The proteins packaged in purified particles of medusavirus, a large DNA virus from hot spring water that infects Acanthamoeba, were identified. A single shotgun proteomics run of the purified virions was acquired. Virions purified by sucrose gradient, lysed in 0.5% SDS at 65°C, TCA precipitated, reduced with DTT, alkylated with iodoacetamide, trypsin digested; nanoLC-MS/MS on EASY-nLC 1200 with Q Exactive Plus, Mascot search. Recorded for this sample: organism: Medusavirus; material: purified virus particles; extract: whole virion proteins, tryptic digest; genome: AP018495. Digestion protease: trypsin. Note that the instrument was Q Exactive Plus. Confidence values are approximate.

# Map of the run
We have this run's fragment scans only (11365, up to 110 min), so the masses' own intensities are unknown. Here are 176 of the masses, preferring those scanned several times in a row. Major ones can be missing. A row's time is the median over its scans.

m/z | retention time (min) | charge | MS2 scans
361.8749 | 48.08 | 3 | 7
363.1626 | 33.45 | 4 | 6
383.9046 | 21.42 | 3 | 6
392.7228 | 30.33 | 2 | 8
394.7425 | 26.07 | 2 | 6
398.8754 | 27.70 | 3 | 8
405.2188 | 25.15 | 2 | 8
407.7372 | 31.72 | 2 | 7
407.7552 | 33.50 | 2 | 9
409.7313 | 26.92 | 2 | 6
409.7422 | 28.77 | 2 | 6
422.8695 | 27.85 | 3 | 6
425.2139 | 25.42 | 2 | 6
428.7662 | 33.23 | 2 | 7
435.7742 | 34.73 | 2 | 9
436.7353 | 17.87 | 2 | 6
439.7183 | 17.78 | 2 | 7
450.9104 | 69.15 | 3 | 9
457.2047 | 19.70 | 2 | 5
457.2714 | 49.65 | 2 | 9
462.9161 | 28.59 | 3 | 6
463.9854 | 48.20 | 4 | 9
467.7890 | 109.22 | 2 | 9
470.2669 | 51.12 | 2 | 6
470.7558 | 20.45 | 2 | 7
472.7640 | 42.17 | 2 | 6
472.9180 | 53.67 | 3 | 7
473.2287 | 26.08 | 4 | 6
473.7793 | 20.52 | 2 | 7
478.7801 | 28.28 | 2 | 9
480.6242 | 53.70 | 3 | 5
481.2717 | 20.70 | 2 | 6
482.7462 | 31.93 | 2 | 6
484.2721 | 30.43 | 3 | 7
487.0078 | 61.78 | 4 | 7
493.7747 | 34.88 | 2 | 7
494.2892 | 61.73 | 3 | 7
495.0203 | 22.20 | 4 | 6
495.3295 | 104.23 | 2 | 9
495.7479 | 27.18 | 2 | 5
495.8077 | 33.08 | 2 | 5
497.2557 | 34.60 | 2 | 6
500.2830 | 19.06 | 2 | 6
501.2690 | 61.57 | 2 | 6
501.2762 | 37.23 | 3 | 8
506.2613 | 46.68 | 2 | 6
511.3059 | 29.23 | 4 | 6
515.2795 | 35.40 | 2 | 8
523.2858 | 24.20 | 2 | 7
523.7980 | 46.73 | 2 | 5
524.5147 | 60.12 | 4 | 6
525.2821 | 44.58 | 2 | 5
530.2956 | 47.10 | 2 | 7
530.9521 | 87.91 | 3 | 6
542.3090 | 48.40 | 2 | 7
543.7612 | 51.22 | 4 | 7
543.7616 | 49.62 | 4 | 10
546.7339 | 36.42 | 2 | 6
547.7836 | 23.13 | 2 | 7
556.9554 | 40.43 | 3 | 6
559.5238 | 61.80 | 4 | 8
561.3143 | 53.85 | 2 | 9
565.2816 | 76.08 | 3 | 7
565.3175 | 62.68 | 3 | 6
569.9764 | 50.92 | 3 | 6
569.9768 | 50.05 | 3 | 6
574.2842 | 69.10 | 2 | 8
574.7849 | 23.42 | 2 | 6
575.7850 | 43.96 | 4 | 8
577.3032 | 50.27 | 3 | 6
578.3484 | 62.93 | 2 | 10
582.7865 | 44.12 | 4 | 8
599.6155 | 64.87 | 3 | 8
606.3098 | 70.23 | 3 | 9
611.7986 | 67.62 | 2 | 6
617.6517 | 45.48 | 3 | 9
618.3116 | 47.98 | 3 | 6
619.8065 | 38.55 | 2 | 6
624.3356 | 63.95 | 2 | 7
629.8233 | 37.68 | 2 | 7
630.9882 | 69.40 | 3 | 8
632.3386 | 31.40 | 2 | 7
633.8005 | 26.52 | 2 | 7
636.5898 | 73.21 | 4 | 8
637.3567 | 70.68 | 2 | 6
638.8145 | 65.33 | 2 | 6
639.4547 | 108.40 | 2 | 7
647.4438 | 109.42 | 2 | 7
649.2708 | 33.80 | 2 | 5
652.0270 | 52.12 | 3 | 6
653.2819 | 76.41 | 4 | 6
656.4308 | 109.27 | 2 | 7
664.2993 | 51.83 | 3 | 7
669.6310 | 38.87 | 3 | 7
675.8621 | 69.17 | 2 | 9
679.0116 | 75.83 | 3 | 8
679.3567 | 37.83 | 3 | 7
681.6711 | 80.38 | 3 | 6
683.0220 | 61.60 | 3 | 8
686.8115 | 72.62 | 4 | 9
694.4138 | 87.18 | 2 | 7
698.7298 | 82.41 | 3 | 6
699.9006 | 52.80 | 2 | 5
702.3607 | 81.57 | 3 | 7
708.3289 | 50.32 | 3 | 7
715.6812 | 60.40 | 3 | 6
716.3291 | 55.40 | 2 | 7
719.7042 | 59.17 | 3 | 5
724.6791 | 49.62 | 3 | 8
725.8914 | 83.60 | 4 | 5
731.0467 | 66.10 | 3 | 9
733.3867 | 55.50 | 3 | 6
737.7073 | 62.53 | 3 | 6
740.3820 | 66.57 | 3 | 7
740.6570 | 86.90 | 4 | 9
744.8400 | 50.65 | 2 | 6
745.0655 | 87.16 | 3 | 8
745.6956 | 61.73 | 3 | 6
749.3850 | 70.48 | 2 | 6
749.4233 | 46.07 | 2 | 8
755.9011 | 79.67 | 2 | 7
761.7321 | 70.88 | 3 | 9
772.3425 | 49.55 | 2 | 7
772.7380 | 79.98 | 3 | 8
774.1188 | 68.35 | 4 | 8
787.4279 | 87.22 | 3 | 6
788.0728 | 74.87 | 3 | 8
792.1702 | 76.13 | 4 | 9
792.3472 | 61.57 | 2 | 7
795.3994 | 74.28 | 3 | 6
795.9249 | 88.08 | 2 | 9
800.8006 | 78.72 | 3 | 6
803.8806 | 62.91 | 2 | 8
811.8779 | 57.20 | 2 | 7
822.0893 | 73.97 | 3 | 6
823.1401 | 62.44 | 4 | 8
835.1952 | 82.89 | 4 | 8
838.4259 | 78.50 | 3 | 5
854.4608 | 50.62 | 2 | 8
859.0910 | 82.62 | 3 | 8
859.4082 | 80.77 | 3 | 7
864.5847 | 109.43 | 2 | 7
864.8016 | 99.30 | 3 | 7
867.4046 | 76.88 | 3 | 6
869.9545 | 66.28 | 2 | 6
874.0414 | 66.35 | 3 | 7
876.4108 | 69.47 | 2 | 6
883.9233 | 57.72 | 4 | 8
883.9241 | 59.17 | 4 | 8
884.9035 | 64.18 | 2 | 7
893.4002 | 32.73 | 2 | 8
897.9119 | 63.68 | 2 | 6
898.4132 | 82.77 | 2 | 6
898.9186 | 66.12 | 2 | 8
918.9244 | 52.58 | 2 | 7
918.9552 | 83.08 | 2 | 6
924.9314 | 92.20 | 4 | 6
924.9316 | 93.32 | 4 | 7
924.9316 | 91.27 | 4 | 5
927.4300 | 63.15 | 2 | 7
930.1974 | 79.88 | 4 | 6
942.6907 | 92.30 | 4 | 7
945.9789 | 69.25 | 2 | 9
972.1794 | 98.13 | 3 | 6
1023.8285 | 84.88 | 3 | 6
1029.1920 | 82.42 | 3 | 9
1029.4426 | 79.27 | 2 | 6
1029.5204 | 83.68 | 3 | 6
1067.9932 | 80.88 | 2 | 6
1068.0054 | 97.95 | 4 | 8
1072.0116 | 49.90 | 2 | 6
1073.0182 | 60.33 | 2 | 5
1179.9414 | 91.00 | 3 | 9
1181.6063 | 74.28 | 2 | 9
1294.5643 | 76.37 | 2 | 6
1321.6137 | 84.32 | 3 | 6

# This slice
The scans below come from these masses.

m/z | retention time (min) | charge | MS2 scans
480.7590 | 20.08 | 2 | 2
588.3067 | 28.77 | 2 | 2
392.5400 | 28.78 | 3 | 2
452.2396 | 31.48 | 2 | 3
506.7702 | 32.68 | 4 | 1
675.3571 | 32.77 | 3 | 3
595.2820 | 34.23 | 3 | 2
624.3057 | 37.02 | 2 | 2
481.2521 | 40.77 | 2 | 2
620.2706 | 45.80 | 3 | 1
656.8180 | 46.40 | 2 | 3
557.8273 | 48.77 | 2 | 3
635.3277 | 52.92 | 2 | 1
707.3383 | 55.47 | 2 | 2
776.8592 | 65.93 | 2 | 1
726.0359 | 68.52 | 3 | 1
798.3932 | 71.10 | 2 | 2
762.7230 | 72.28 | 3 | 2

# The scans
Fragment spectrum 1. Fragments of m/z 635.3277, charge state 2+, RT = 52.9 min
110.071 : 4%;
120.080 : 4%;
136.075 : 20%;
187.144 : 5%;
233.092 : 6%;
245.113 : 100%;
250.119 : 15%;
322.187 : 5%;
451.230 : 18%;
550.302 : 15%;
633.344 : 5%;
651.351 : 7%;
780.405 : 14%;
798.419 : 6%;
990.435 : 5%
Fragment annotation:
110.071  H immonium
120.080  F immonium
245.113  y2
322.187  b3
451.230  b4
550.302  b5
633.344  b6-H2O
651.351  b6
780.405  b7-H2O
798.419  b7
Assignment: ALHEVTFINPE (high, 99%)

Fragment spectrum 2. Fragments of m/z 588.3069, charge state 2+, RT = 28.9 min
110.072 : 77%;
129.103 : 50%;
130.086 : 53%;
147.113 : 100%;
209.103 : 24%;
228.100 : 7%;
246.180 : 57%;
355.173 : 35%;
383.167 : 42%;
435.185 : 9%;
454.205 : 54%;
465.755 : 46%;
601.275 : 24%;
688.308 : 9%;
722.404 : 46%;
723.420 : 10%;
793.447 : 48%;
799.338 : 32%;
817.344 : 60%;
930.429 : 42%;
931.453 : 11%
Fragment annotation:
110.072  H immonium
129.103  y1-H2O
130.086  y1-NH3
147.113  y1
209.103  internal AH
228.100  b3-H2O
246.180  y2
355.173  a4
383.167  b4
435.185  internal AFSE
454.205  b5
465.755  y8++
601.275  b6
688.308  b7
722.404  y6
793.447  y7
799.338  b8-H2O
817.344  b8
930.429  b9
Assignment: SSAHAFSEIVK (high, 99%)

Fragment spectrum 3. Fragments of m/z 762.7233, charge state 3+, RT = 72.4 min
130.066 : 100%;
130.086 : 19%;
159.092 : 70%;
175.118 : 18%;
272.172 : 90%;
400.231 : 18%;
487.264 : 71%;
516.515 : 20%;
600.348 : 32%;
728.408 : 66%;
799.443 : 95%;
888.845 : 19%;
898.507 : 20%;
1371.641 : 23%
Fragment annotation:
159.092  W immonium
175.118  y1
272.172  y2
400.231  y3
487.264  y4
600.348  y5
728.408  y6
799.443  y7
898.507  y8
Assignment: IDVYHIESGTWSVAQLSQPR (fairly high, 90%)

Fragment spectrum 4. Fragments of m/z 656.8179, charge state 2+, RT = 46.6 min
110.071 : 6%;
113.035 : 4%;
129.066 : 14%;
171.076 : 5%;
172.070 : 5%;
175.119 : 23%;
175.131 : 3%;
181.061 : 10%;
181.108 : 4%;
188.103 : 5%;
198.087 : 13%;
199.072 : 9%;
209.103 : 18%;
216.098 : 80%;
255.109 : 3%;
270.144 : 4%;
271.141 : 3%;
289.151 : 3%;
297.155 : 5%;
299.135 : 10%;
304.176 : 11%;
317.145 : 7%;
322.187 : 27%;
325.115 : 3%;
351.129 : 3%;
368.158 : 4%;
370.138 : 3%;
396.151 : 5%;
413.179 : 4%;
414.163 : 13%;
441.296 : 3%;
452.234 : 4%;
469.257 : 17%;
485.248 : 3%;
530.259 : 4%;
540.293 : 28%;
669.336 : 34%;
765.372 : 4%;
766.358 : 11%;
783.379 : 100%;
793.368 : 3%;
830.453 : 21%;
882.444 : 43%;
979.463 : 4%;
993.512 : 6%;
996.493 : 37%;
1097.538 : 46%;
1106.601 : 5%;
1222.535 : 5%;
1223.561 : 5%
Fragment annotation:
175.119  y1
188.103  a2
198.087  b2-H2O
199.072  b2-NH3
216.098  b2
289.151  a3
299.135  b3-H2O
304.176  y2-H2O
317.145  b3
322.187  y2
413.179  b4-H2O
414.163  b4-NH3
452.234  y3-NH3
469.257  y3
530.259  b5
540.293  y4
669.336  y5
765.372  y6-H2O
766.358  y6-NH3
783.379  y6
882.444  y7
979.463  y8-NH3
996.493  y8
1097.538  y9
Assignment: TNTNVNEAFFR (high, 99%)

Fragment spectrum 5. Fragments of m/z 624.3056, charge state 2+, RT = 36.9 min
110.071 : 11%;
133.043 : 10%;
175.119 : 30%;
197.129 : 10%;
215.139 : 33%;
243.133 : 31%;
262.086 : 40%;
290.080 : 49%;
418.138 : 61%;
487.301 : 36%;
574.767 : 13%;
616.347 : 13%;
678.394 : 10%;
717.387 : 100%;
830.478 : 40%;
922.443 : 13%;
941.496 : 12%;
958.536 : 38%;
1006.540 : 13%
Fragment annotation:
133.043  a1
175.119  y1
197.129  internal IT-H2O
215.139  internal IT
262.086  a2
290.080  b2
418.138  b3
487.301  y4
616.347  y5
717.387  y6
830.478  y7
941.496  y8-NH3
958.536  y8
Assignment: C[Carbamidomethyl]EQITEALQR (high, 99%)

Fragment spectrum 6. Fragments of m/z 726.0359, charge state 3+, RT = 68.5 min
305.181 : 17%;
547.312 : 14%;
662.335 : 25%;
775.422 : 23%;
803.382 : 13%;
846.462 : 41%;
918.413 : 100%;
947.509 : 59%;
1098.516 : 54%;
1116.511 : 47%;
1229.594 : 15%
Fragment annotation:
305.181  y3
547.312  y5
662.335  y6
775.422  y7
803.382  b6
846.462  y8
918.413  b7
947.509  y9
1098.516  b9-H2O
1116.511  b9
1229.594  b10
Assignment: RPWAYEDPTITALDIESAK (high, 99%)

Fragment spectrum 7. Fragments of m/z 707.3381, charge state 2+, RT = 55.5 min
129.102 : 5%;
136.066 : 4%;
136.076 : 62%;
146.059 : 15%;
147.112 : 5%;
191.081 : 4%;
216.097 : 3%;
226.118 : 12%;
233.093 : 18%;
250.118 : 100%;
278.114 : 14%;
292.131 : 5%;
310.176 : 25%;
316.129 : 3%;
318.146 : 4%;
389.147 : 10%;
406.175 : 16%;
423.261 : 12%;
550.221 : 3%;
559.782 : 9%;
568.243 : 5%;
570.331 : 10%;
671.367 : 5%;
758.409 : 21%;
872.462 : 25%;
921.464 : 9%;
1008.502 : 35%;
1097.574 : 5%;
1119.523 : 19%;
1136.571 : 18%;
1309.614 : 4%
Fragment annotation:
129.102  y1-H2O
136.076  Y immonium
147.112  y1
216.097  internal QS
250.118  a2
278.114  b2
292.131  internal YQ
310.176  y2
389.147  b3-NH3
406.175  b3
423.261  y3
559.782  y9-H2O++
570.331  y4
671.367  y5
758.409  y6
921.464  y7
1008.502  y8
1119.523  y9-NH3
1136.571  y9
Assignment: NYQSYSTFIYK (high, 99%)

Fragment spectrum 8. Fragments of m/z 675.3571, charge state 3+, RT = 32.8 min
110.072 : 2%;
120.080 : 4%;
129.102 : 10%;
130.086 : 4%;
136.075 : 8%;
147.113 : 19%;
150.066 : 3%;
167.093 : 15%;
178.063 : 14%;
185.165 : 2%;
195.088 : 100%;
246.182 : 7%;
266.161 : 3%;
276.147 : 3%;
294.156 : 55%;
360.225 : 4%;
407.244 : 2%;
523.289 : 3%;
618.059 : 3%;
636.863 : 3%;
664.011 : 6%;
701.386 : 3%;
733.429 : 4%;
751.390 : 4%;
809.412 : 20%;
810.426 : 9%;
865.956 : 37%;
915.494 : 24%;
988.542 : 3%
Fragment annotation:
110.072  H immonium
129.102  y1-H2O
130.086  y1-NH3
136.075  Y immonium
147.113  y1
167.093  a2
195.088  b2
246.182  y2
266.161  a3
276.147  b3-H2O
294.156  b3
360.225  y3
407.244  b4
523.289  y4
636.863  y11++
701.386  y12++
733.429  y6
751.390  b14++
809.412  y14++
865.956  y15++
915.494  y16++
988.542  y9
Assignment: GHVISEEQRPGTPLYNVK (high, 99%)

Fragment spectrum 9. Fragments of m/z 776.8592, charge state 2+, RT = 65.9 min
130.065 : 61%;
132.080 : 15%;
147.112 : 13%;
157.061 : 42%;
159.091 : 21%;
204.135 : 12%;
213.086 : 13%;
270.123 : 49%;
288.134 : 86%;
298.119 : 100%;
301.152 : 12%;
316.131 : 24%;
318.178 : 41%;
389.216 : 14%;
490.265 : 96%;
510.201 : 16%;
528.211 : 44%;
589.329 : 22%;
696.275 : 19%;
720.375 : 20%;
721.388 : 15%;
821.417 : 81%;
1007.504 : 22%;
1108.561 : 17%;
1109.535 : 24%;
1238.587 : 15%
Fragment annotation:
147.112  y1
159.091  W immonium
204.135  y2
288.134  a2
298.119  b2-H2O
301.152  y3-NH3
316.131  b2
318.178  y3
389.216  y4
490.265  y5
528.211  b4-H2O
589.329  y6
720.375  y7
821.417  y8
1007.504  y9
1108.561  y10
Assignment: EWETWTMVTANGK (high, 99%)

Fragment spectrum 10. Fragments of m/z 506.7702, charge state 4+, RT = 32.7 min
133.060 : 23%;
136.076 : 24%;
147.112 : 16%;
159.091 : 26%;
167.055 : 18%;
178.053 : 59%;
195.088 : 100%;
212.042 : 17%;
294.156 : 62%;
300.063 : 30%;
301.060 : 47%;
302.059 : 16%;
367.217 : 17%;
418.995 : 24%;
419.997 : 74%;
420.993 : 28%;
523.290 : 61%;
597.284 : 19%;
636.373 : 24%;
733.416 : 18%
The same neutral mass as scan 8, at another charge and at about the same time. Recurring here: scan 8's b2, b3, y1, y4 and y6.
Fragment annotation:
136.076  Y immonium
147.112  y1
195.088  b2
294.156  b3
367.217  y6++
523.290  y4
636.373  y5
733.416  y6
Assignment: GHVISEEQRPGTPLYNVK (fairly high, 90%)

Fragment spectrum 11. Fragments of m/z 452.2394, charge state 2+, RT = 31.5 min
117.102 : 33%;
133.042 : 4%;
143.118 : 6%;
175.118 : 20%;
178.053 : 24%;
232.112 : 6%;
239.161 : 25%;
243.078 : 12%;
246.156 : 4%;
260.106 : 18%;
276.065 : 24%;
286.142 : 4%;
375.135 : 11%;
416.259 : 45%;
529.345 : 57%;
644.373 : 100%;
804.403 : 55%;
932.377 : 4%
Fragment annotation:
133.042  C(cam) immonium
175.118  y1
232.112  a2
246.156  y2
260.106  b2
276.065  internal C[Carbamidomethyl]D
286.142  internal DLG
375.135  b3
416.259  y4
529.345  y5
644.373  y6
804.403  y7
Assignment: VC[Carbamidomethyl]DLGLAR (high, 99%)

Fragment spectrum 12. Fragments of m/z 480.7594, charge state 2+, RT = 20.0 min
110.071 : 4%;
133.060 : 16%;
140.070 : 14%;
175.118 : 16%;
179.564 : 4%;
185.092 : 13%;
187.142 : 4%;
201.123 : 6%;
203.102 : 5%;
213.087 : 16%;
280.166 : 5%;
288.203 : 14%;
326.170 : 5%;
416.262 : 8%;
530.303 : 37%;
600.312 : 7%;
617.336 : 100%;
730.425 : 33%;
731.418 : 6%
Fragment annotation:
175.118  y1
201.123  internal IS
203.102  a2
213.087  b2-H2O
288.203  y2
326.170  b3-H2O
416.262  y3
530.303  y4
600.312  y5-NH3
617.336  y5
730.425  y6
Assignment: ETISNQIR (high, 99%)

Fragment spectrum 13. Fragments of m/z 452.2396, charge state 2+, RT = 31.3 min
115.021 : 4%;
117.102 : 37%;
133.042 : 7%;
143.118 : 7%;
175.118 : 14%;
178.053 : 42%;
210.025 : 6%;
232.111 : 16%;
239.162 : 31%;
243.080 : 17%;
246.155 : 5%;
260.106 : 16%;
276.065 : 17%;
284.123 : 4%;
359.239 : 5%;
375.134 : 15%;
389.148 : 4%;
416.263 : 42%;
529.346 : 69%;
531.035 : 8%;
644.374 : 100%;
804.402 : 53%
Same precursor as scan 11 and at about the same time. Shared peaks include scan 11's b2, b3, y1, y2, y4, y5, y6 and y7.
Fragment annotation:
133.042  C(cam) immonium
175.118  y1
232.111  a2
246.155  y2
260.106  b2
276.065  internal C[Carbamidomethyl]D
359.239  y3
375.134  b3
389.148  internal C[Carbamidomethyl]DL
416.263  y4
529.346  y5
644.374  y6
804.402  y7
Assignment: VC[Carbamidomethyl]DLGLAR (high, 99%)

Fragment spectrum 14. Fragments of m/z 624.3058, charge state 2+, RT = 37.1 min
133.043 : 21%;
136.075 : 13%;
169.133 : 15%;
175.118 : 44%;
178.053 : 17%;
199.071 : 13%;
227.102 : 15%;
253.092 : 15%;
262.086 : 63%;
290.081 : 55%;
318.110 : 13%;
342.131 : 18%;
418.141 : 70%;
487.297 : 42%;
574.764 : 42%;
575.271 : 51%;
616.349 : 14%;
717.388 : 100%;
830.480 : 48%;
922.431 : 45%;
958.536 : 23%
Same precursor as scan 5 and at about the same time. Shared peaks include that scan's b2, b3, y1, y4, y5, y6, y7 and y8.
Fragment annotation:
133.043  a1
175.118  y1
262.086  a2
290.081  b2
418.141  b3
487.297  y4
616.349  y5
717.388  y6
830.480  y7
958.536  y8
Assignment: C[Carbamidomethyl]EQITEALQR (high, 99%)

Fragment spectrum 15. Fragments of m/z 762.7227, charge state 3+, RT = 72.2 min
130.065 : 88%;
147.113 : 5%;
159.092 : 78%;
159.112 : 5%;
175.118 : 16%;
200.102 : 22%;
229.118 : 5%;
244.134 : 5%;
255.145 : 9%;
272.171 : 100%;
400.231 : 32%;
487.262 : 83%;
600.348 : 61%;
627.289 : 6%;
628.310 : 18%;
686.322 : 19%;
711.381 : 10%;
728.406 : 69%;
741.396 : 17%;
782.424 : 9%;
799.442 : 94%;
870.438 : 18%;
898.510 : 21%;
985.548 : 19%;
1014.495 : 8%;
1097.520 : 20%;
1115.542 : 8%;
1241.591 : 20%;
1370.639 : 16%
Same precursor as scan 3 and at about the same time. Recurring here: that scan's y1, y2, y3, y4, y5, y6, y7 and y8.
Fragment annotation:
159.092  W immonium
175.118  y1
200.102  internal AQ
229.118  b2
244.134  y4++
255.145  y2-NH3
272.171  y2
400.231  y3
487.262  y4
600.348  y5
628.310  b5
711.381  y6-NH3
728.406  y6
741.396  b6
782.424  y7-NH3
799.442  y7
870.438  b7
898.510  y8
985.548  y9
1014.495  b9
1097.520  b10-H2O
1115.542  b10
1370.639  b12-H2O
Assignment: IDVYHIESGTWSVAQLSQPR (high, 99%)

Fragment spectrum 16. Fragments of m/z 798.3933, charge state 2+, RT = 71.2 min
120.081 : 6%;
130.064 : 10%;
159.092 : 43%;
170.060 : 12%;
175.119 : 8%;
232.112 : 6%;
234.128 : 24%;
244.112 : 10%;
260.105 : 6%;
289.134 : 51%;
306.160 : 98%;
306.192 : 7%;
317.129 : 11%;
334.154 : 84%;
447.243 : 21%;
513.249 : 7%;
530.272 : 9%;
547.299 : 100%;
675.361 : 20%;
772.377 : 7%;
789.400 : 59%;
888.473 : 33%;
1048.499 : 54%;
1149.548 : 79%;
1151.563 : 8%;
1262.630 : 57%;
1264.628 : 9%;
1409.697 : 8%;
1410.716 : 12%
Fragment annotation:
120.081  F immonium
159.092  W immonium
175.119  y1
232.112  internal C[Carbamidomethyl]V-CO
260.105  internal C[Carbamidomethyl]V
306.160  a2
334.154  b2
447.243  b3
530.272  b4-H2O
547.299  y4
675.361  y5
772.377  y6-NH3
789.400  y6
888.473  y7
1048.499  y8
1149.548  y9
1262.630  y10
1409.697  y11
Assignment: WFLTC[Carbamidomethyl]VNQPQFR (high, 99%)

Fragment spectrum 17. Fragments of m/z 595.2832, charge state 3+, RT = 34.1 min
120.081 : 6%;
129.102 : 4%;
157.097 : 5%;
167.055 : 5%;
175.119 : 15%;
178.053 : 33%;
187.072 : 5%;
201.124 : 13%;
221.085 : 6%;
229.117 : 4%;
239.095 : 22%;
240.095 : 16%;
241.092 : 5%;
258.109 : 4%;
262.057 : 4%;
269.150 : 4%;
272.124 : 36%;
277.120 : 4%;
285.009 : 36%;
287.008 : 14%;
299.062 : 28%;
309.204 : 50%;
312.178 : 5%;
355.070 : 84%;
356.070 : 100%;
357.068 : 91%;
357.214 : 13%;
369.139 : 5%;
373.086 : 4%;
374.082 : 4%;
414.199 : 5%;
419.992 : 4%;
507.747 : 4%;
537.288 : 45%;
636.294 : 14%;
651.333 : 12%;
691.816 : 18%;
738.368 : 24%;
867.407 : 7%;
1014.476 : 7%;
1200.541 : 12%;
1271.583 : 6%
Fragment annotation:
120.081  F immonium
129.102  a2
157.097  b2
175.119  y1
258.109  internal AGE
269.150  y4++
272.124  b3
312.178  y2
414.199  internal GDIQ
507.747  y8++
537.288  y4
636.294  y11++
651.333  y5
691.816  y12-NH3++
738.368  y6
867.407  y7
1014.476  y8
1200.541  y10
1271.583  y11
Assignment: VGDIQAGEFESNPQHR (high, 99%)

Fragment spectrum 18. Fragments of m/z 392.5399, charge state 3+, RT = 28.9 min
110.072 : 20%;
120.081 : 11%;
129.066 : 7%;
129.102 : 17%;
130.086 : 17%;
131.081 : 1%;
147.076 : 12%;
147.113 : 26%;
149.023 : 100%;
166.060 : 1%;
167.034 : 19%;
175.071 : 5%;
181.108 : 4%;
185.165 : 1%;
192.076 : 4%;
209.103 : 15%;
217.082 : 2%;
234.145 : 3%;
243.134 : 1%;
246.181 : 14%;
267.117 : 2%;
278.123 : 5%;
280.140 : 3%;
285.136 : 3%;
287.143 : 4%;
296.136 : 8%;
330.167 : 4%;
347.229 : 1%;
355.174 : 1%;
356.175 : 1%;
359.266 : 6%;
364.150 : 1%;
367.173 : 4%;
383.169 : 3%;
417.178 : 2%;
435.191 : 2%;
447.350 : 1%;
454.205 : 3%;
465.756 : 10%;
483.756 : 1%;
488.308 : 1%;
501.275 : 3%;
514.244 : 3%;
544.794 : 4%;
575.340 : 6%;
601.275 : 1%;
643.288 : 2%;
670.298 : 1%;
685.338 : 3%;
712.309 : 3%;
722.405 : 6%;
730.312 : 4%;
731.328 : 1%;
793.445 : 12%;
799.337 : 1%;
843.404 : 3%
The same neutral mass as scan 2, at another charge and at about the same time. Recurring here: that scan's b4, b5, b6, y1, y2, y6, y7 and y8++.
Fragment annotation:
110.072  H immonium
120.081  F immonium
129.102  y1-H2O
130.086  y1-NH3
147.076  a2
147.113  y1
175.071  b2
181.108  internal AH-CO
209.103  internal AH
217.082  internal SE
243.134  internal EI
246.181  y2
278.123  internal SAH-H2O
280.140  internal AHA
296.136  internal SAH
330.167  internal SEI
355.174  a4
356.175  internal HAF
359.266  y3
364.150  internal FSE
367.173  internal SAHA
383.169  b4
435.191  internal AFSE
454.205  b5
465.756  y8++
488.308  y4
501.275  y9++
544.794  y10++
575.340  y5
601.275  b6
670.298  b7-H2O
722.405  y6
793.445  y7
799.337  b8-H2O
Assignment: SSAHAFSEIVK (high, 99%)

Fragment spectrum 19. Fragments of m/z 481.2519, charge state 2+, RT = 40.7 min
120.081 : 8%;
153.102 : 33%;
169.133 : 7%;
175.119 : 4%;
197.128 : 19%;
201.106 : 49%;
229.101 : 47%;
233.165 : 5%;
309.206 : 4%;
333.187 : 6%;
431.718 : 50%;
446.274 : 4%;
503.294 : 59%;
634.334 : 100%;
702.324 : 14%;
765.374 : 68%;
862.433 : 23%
Fragment annotation:
169.133  a2
175.119  y1
197.128  b2
201.106  internal PM-CO
229.101  internal PM
333.187  y3
431.718  y8++
446.274  y4
503.294  y5
634.334  y6
765.374  y7
862.433  y8
Assignment: VPMMGITGR (high, 99%)

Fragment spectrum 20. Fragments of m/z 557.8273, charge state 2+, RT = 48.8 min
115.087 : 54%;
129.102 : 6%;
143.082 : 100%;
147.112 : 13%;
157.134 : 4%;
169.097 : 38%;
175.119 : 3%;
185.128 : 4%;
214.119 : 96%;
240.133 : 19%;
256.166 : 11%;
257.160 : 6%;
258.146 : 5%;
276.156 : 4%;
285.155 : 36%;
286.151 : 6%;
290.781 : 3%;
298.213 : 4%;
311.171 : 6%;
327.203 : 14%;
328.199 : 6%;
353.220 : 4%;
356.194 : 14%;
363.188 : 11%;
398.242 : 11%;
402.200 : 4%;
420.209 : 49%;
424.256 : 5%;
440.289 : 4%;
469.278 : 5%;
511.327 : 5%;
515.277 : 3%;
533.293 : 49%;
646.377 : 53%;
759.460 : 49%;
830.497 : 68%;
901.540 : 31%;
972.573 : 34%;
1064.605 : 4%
Fragment annotation:
115.087  a2
129.102  y1-H2O
143.082  b2
147.112  y1
157.134  internal AL-CO
185.128  internal AL
214.119  b3
256.166  internal AAL
257.160  a4
258.146  y2-H2O
276.156  y2
285.155  b4
298.213  internal ALL
327.203  internal AAAL
328.199  a5
356.194  b5
363.188  y3
402.200  y4-H2O
420.209  y4
469.278  b6
533.293  y5
646.377  y6
759.460  y7
830.497  y8
901.540  y9
972.573  y10
Assignment: AAAAALLLGSEK (high, 99%)

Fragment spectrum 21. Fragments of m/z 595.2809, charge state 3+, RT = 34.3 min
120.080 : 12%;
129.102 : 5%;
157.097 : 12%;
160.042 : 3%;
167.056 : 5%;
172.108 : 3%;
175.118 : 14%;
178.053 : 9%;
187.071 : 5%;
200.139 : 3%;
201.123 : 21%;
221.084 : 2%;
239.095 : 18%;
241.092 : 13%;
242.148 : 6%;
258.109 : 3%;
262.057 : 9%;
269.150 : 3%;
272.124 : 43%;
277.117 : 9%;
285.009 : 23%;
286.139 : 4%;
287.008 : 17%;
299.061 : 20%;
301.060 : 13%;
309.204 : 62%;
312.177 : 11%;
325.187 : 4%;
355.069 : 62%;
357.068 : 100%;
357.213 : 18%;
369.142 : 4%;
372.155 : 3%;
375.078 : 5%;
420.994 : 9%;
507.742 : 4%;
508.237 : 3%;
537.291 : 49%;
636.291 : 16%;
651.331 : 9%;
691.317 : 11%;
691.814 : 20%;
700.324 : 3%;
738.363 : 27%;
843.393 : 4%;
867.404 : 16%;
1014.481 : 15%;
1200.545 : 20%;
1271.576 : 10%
Same precursor as scan 17 and at about the same time. The peaks in common include scan 17's y5, y6, y7, y8, y8++, y10, y11 and y11++.
Fragment annotation:
120.080  F immonium
129.102  a2
157.097  b2
175.118  y1
258.109  internal AGE
269.150  y4++
272.124  b3
286.139  internal GDI
312.177  y2
507.742  y8++
537.291  y4
636.291  y11++
651.331  y5
691.317  y12-H2O++
691.814  y12-NH3++
700.324  y12++
738.363  y6
867.404  y7
1014.481  y8
1200.545  y10
1271.576  y11
Assignment: VGDIQAGEFESNPQHR (high, 99%)

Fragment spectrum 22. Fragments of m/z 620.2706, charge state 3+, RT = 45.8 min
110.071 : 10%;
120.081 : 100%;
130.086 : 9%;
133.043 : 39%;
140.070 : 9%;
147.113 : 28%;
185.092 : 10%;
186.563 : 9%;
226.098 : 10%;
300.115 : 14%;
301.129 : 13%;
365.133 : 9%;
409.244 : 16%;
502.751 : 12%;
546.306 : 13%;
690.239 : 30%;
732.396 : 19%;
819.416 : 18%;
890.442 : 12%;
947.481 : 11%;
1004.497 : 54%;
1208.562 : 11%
Fragment annotation:
110.071  H immonium
120.081  F immonium
130.086  y1-NH3
133.043  C(cam) immonium
147.113  y1
301.129  internal HY
409.244  y3
502.751  y9++
546.306  y4
690.239  b6-H2O
732.396  y5
819.416  y6
890.442  y7
947.481  y8
1004.497  y9
Assignment: QTTC[Carbamidomethyl]C[Carbamidomethyl]GFGGASWHYVK (high, 99%)

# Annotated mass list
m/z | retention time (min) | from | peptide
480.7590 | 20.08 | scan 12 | ETISNQIR
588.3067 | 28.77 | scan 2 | SSAHAFSEIVK
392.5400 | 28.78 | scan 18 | SSAHAFSEIVK
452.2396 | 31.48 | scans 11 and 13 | VC[Carbamidomethyl]DLGLAR
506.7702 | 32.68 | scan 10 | GHVISEEQRPGTPLYNVK
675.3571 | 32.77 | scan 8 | GHVISEEQRPGTPLYNVK
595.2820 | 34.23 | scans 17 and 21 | VGDIQAGEFESNPQHR
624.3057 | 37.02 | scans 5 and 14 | C[Carbamidomethyl]EQITEALQR
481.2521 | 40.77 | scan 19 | VPMMGITGR
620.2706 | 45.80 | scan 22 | QTTC[Carbamidomethyl]C[Carbamidomethyl]GFGGASWHYVK
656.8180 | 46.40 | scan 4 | TNTNVNEAFFR
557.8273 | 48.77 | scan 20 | AAAAALLLGSEK
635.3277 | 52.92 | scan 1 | ALHEVTFINPE
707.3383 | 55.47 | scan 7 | NYQSYSTFIYK
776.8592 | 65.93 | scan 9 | EWETWTMVTANGK
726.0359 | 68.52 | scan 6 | RPWAYEDPTITALDIESAK
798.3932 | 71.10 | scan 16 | WFLTC[Carbamidomethyl]VNQPQFR
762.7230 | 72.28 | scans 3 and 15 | IDVYHIESGTWSVAQLSQPR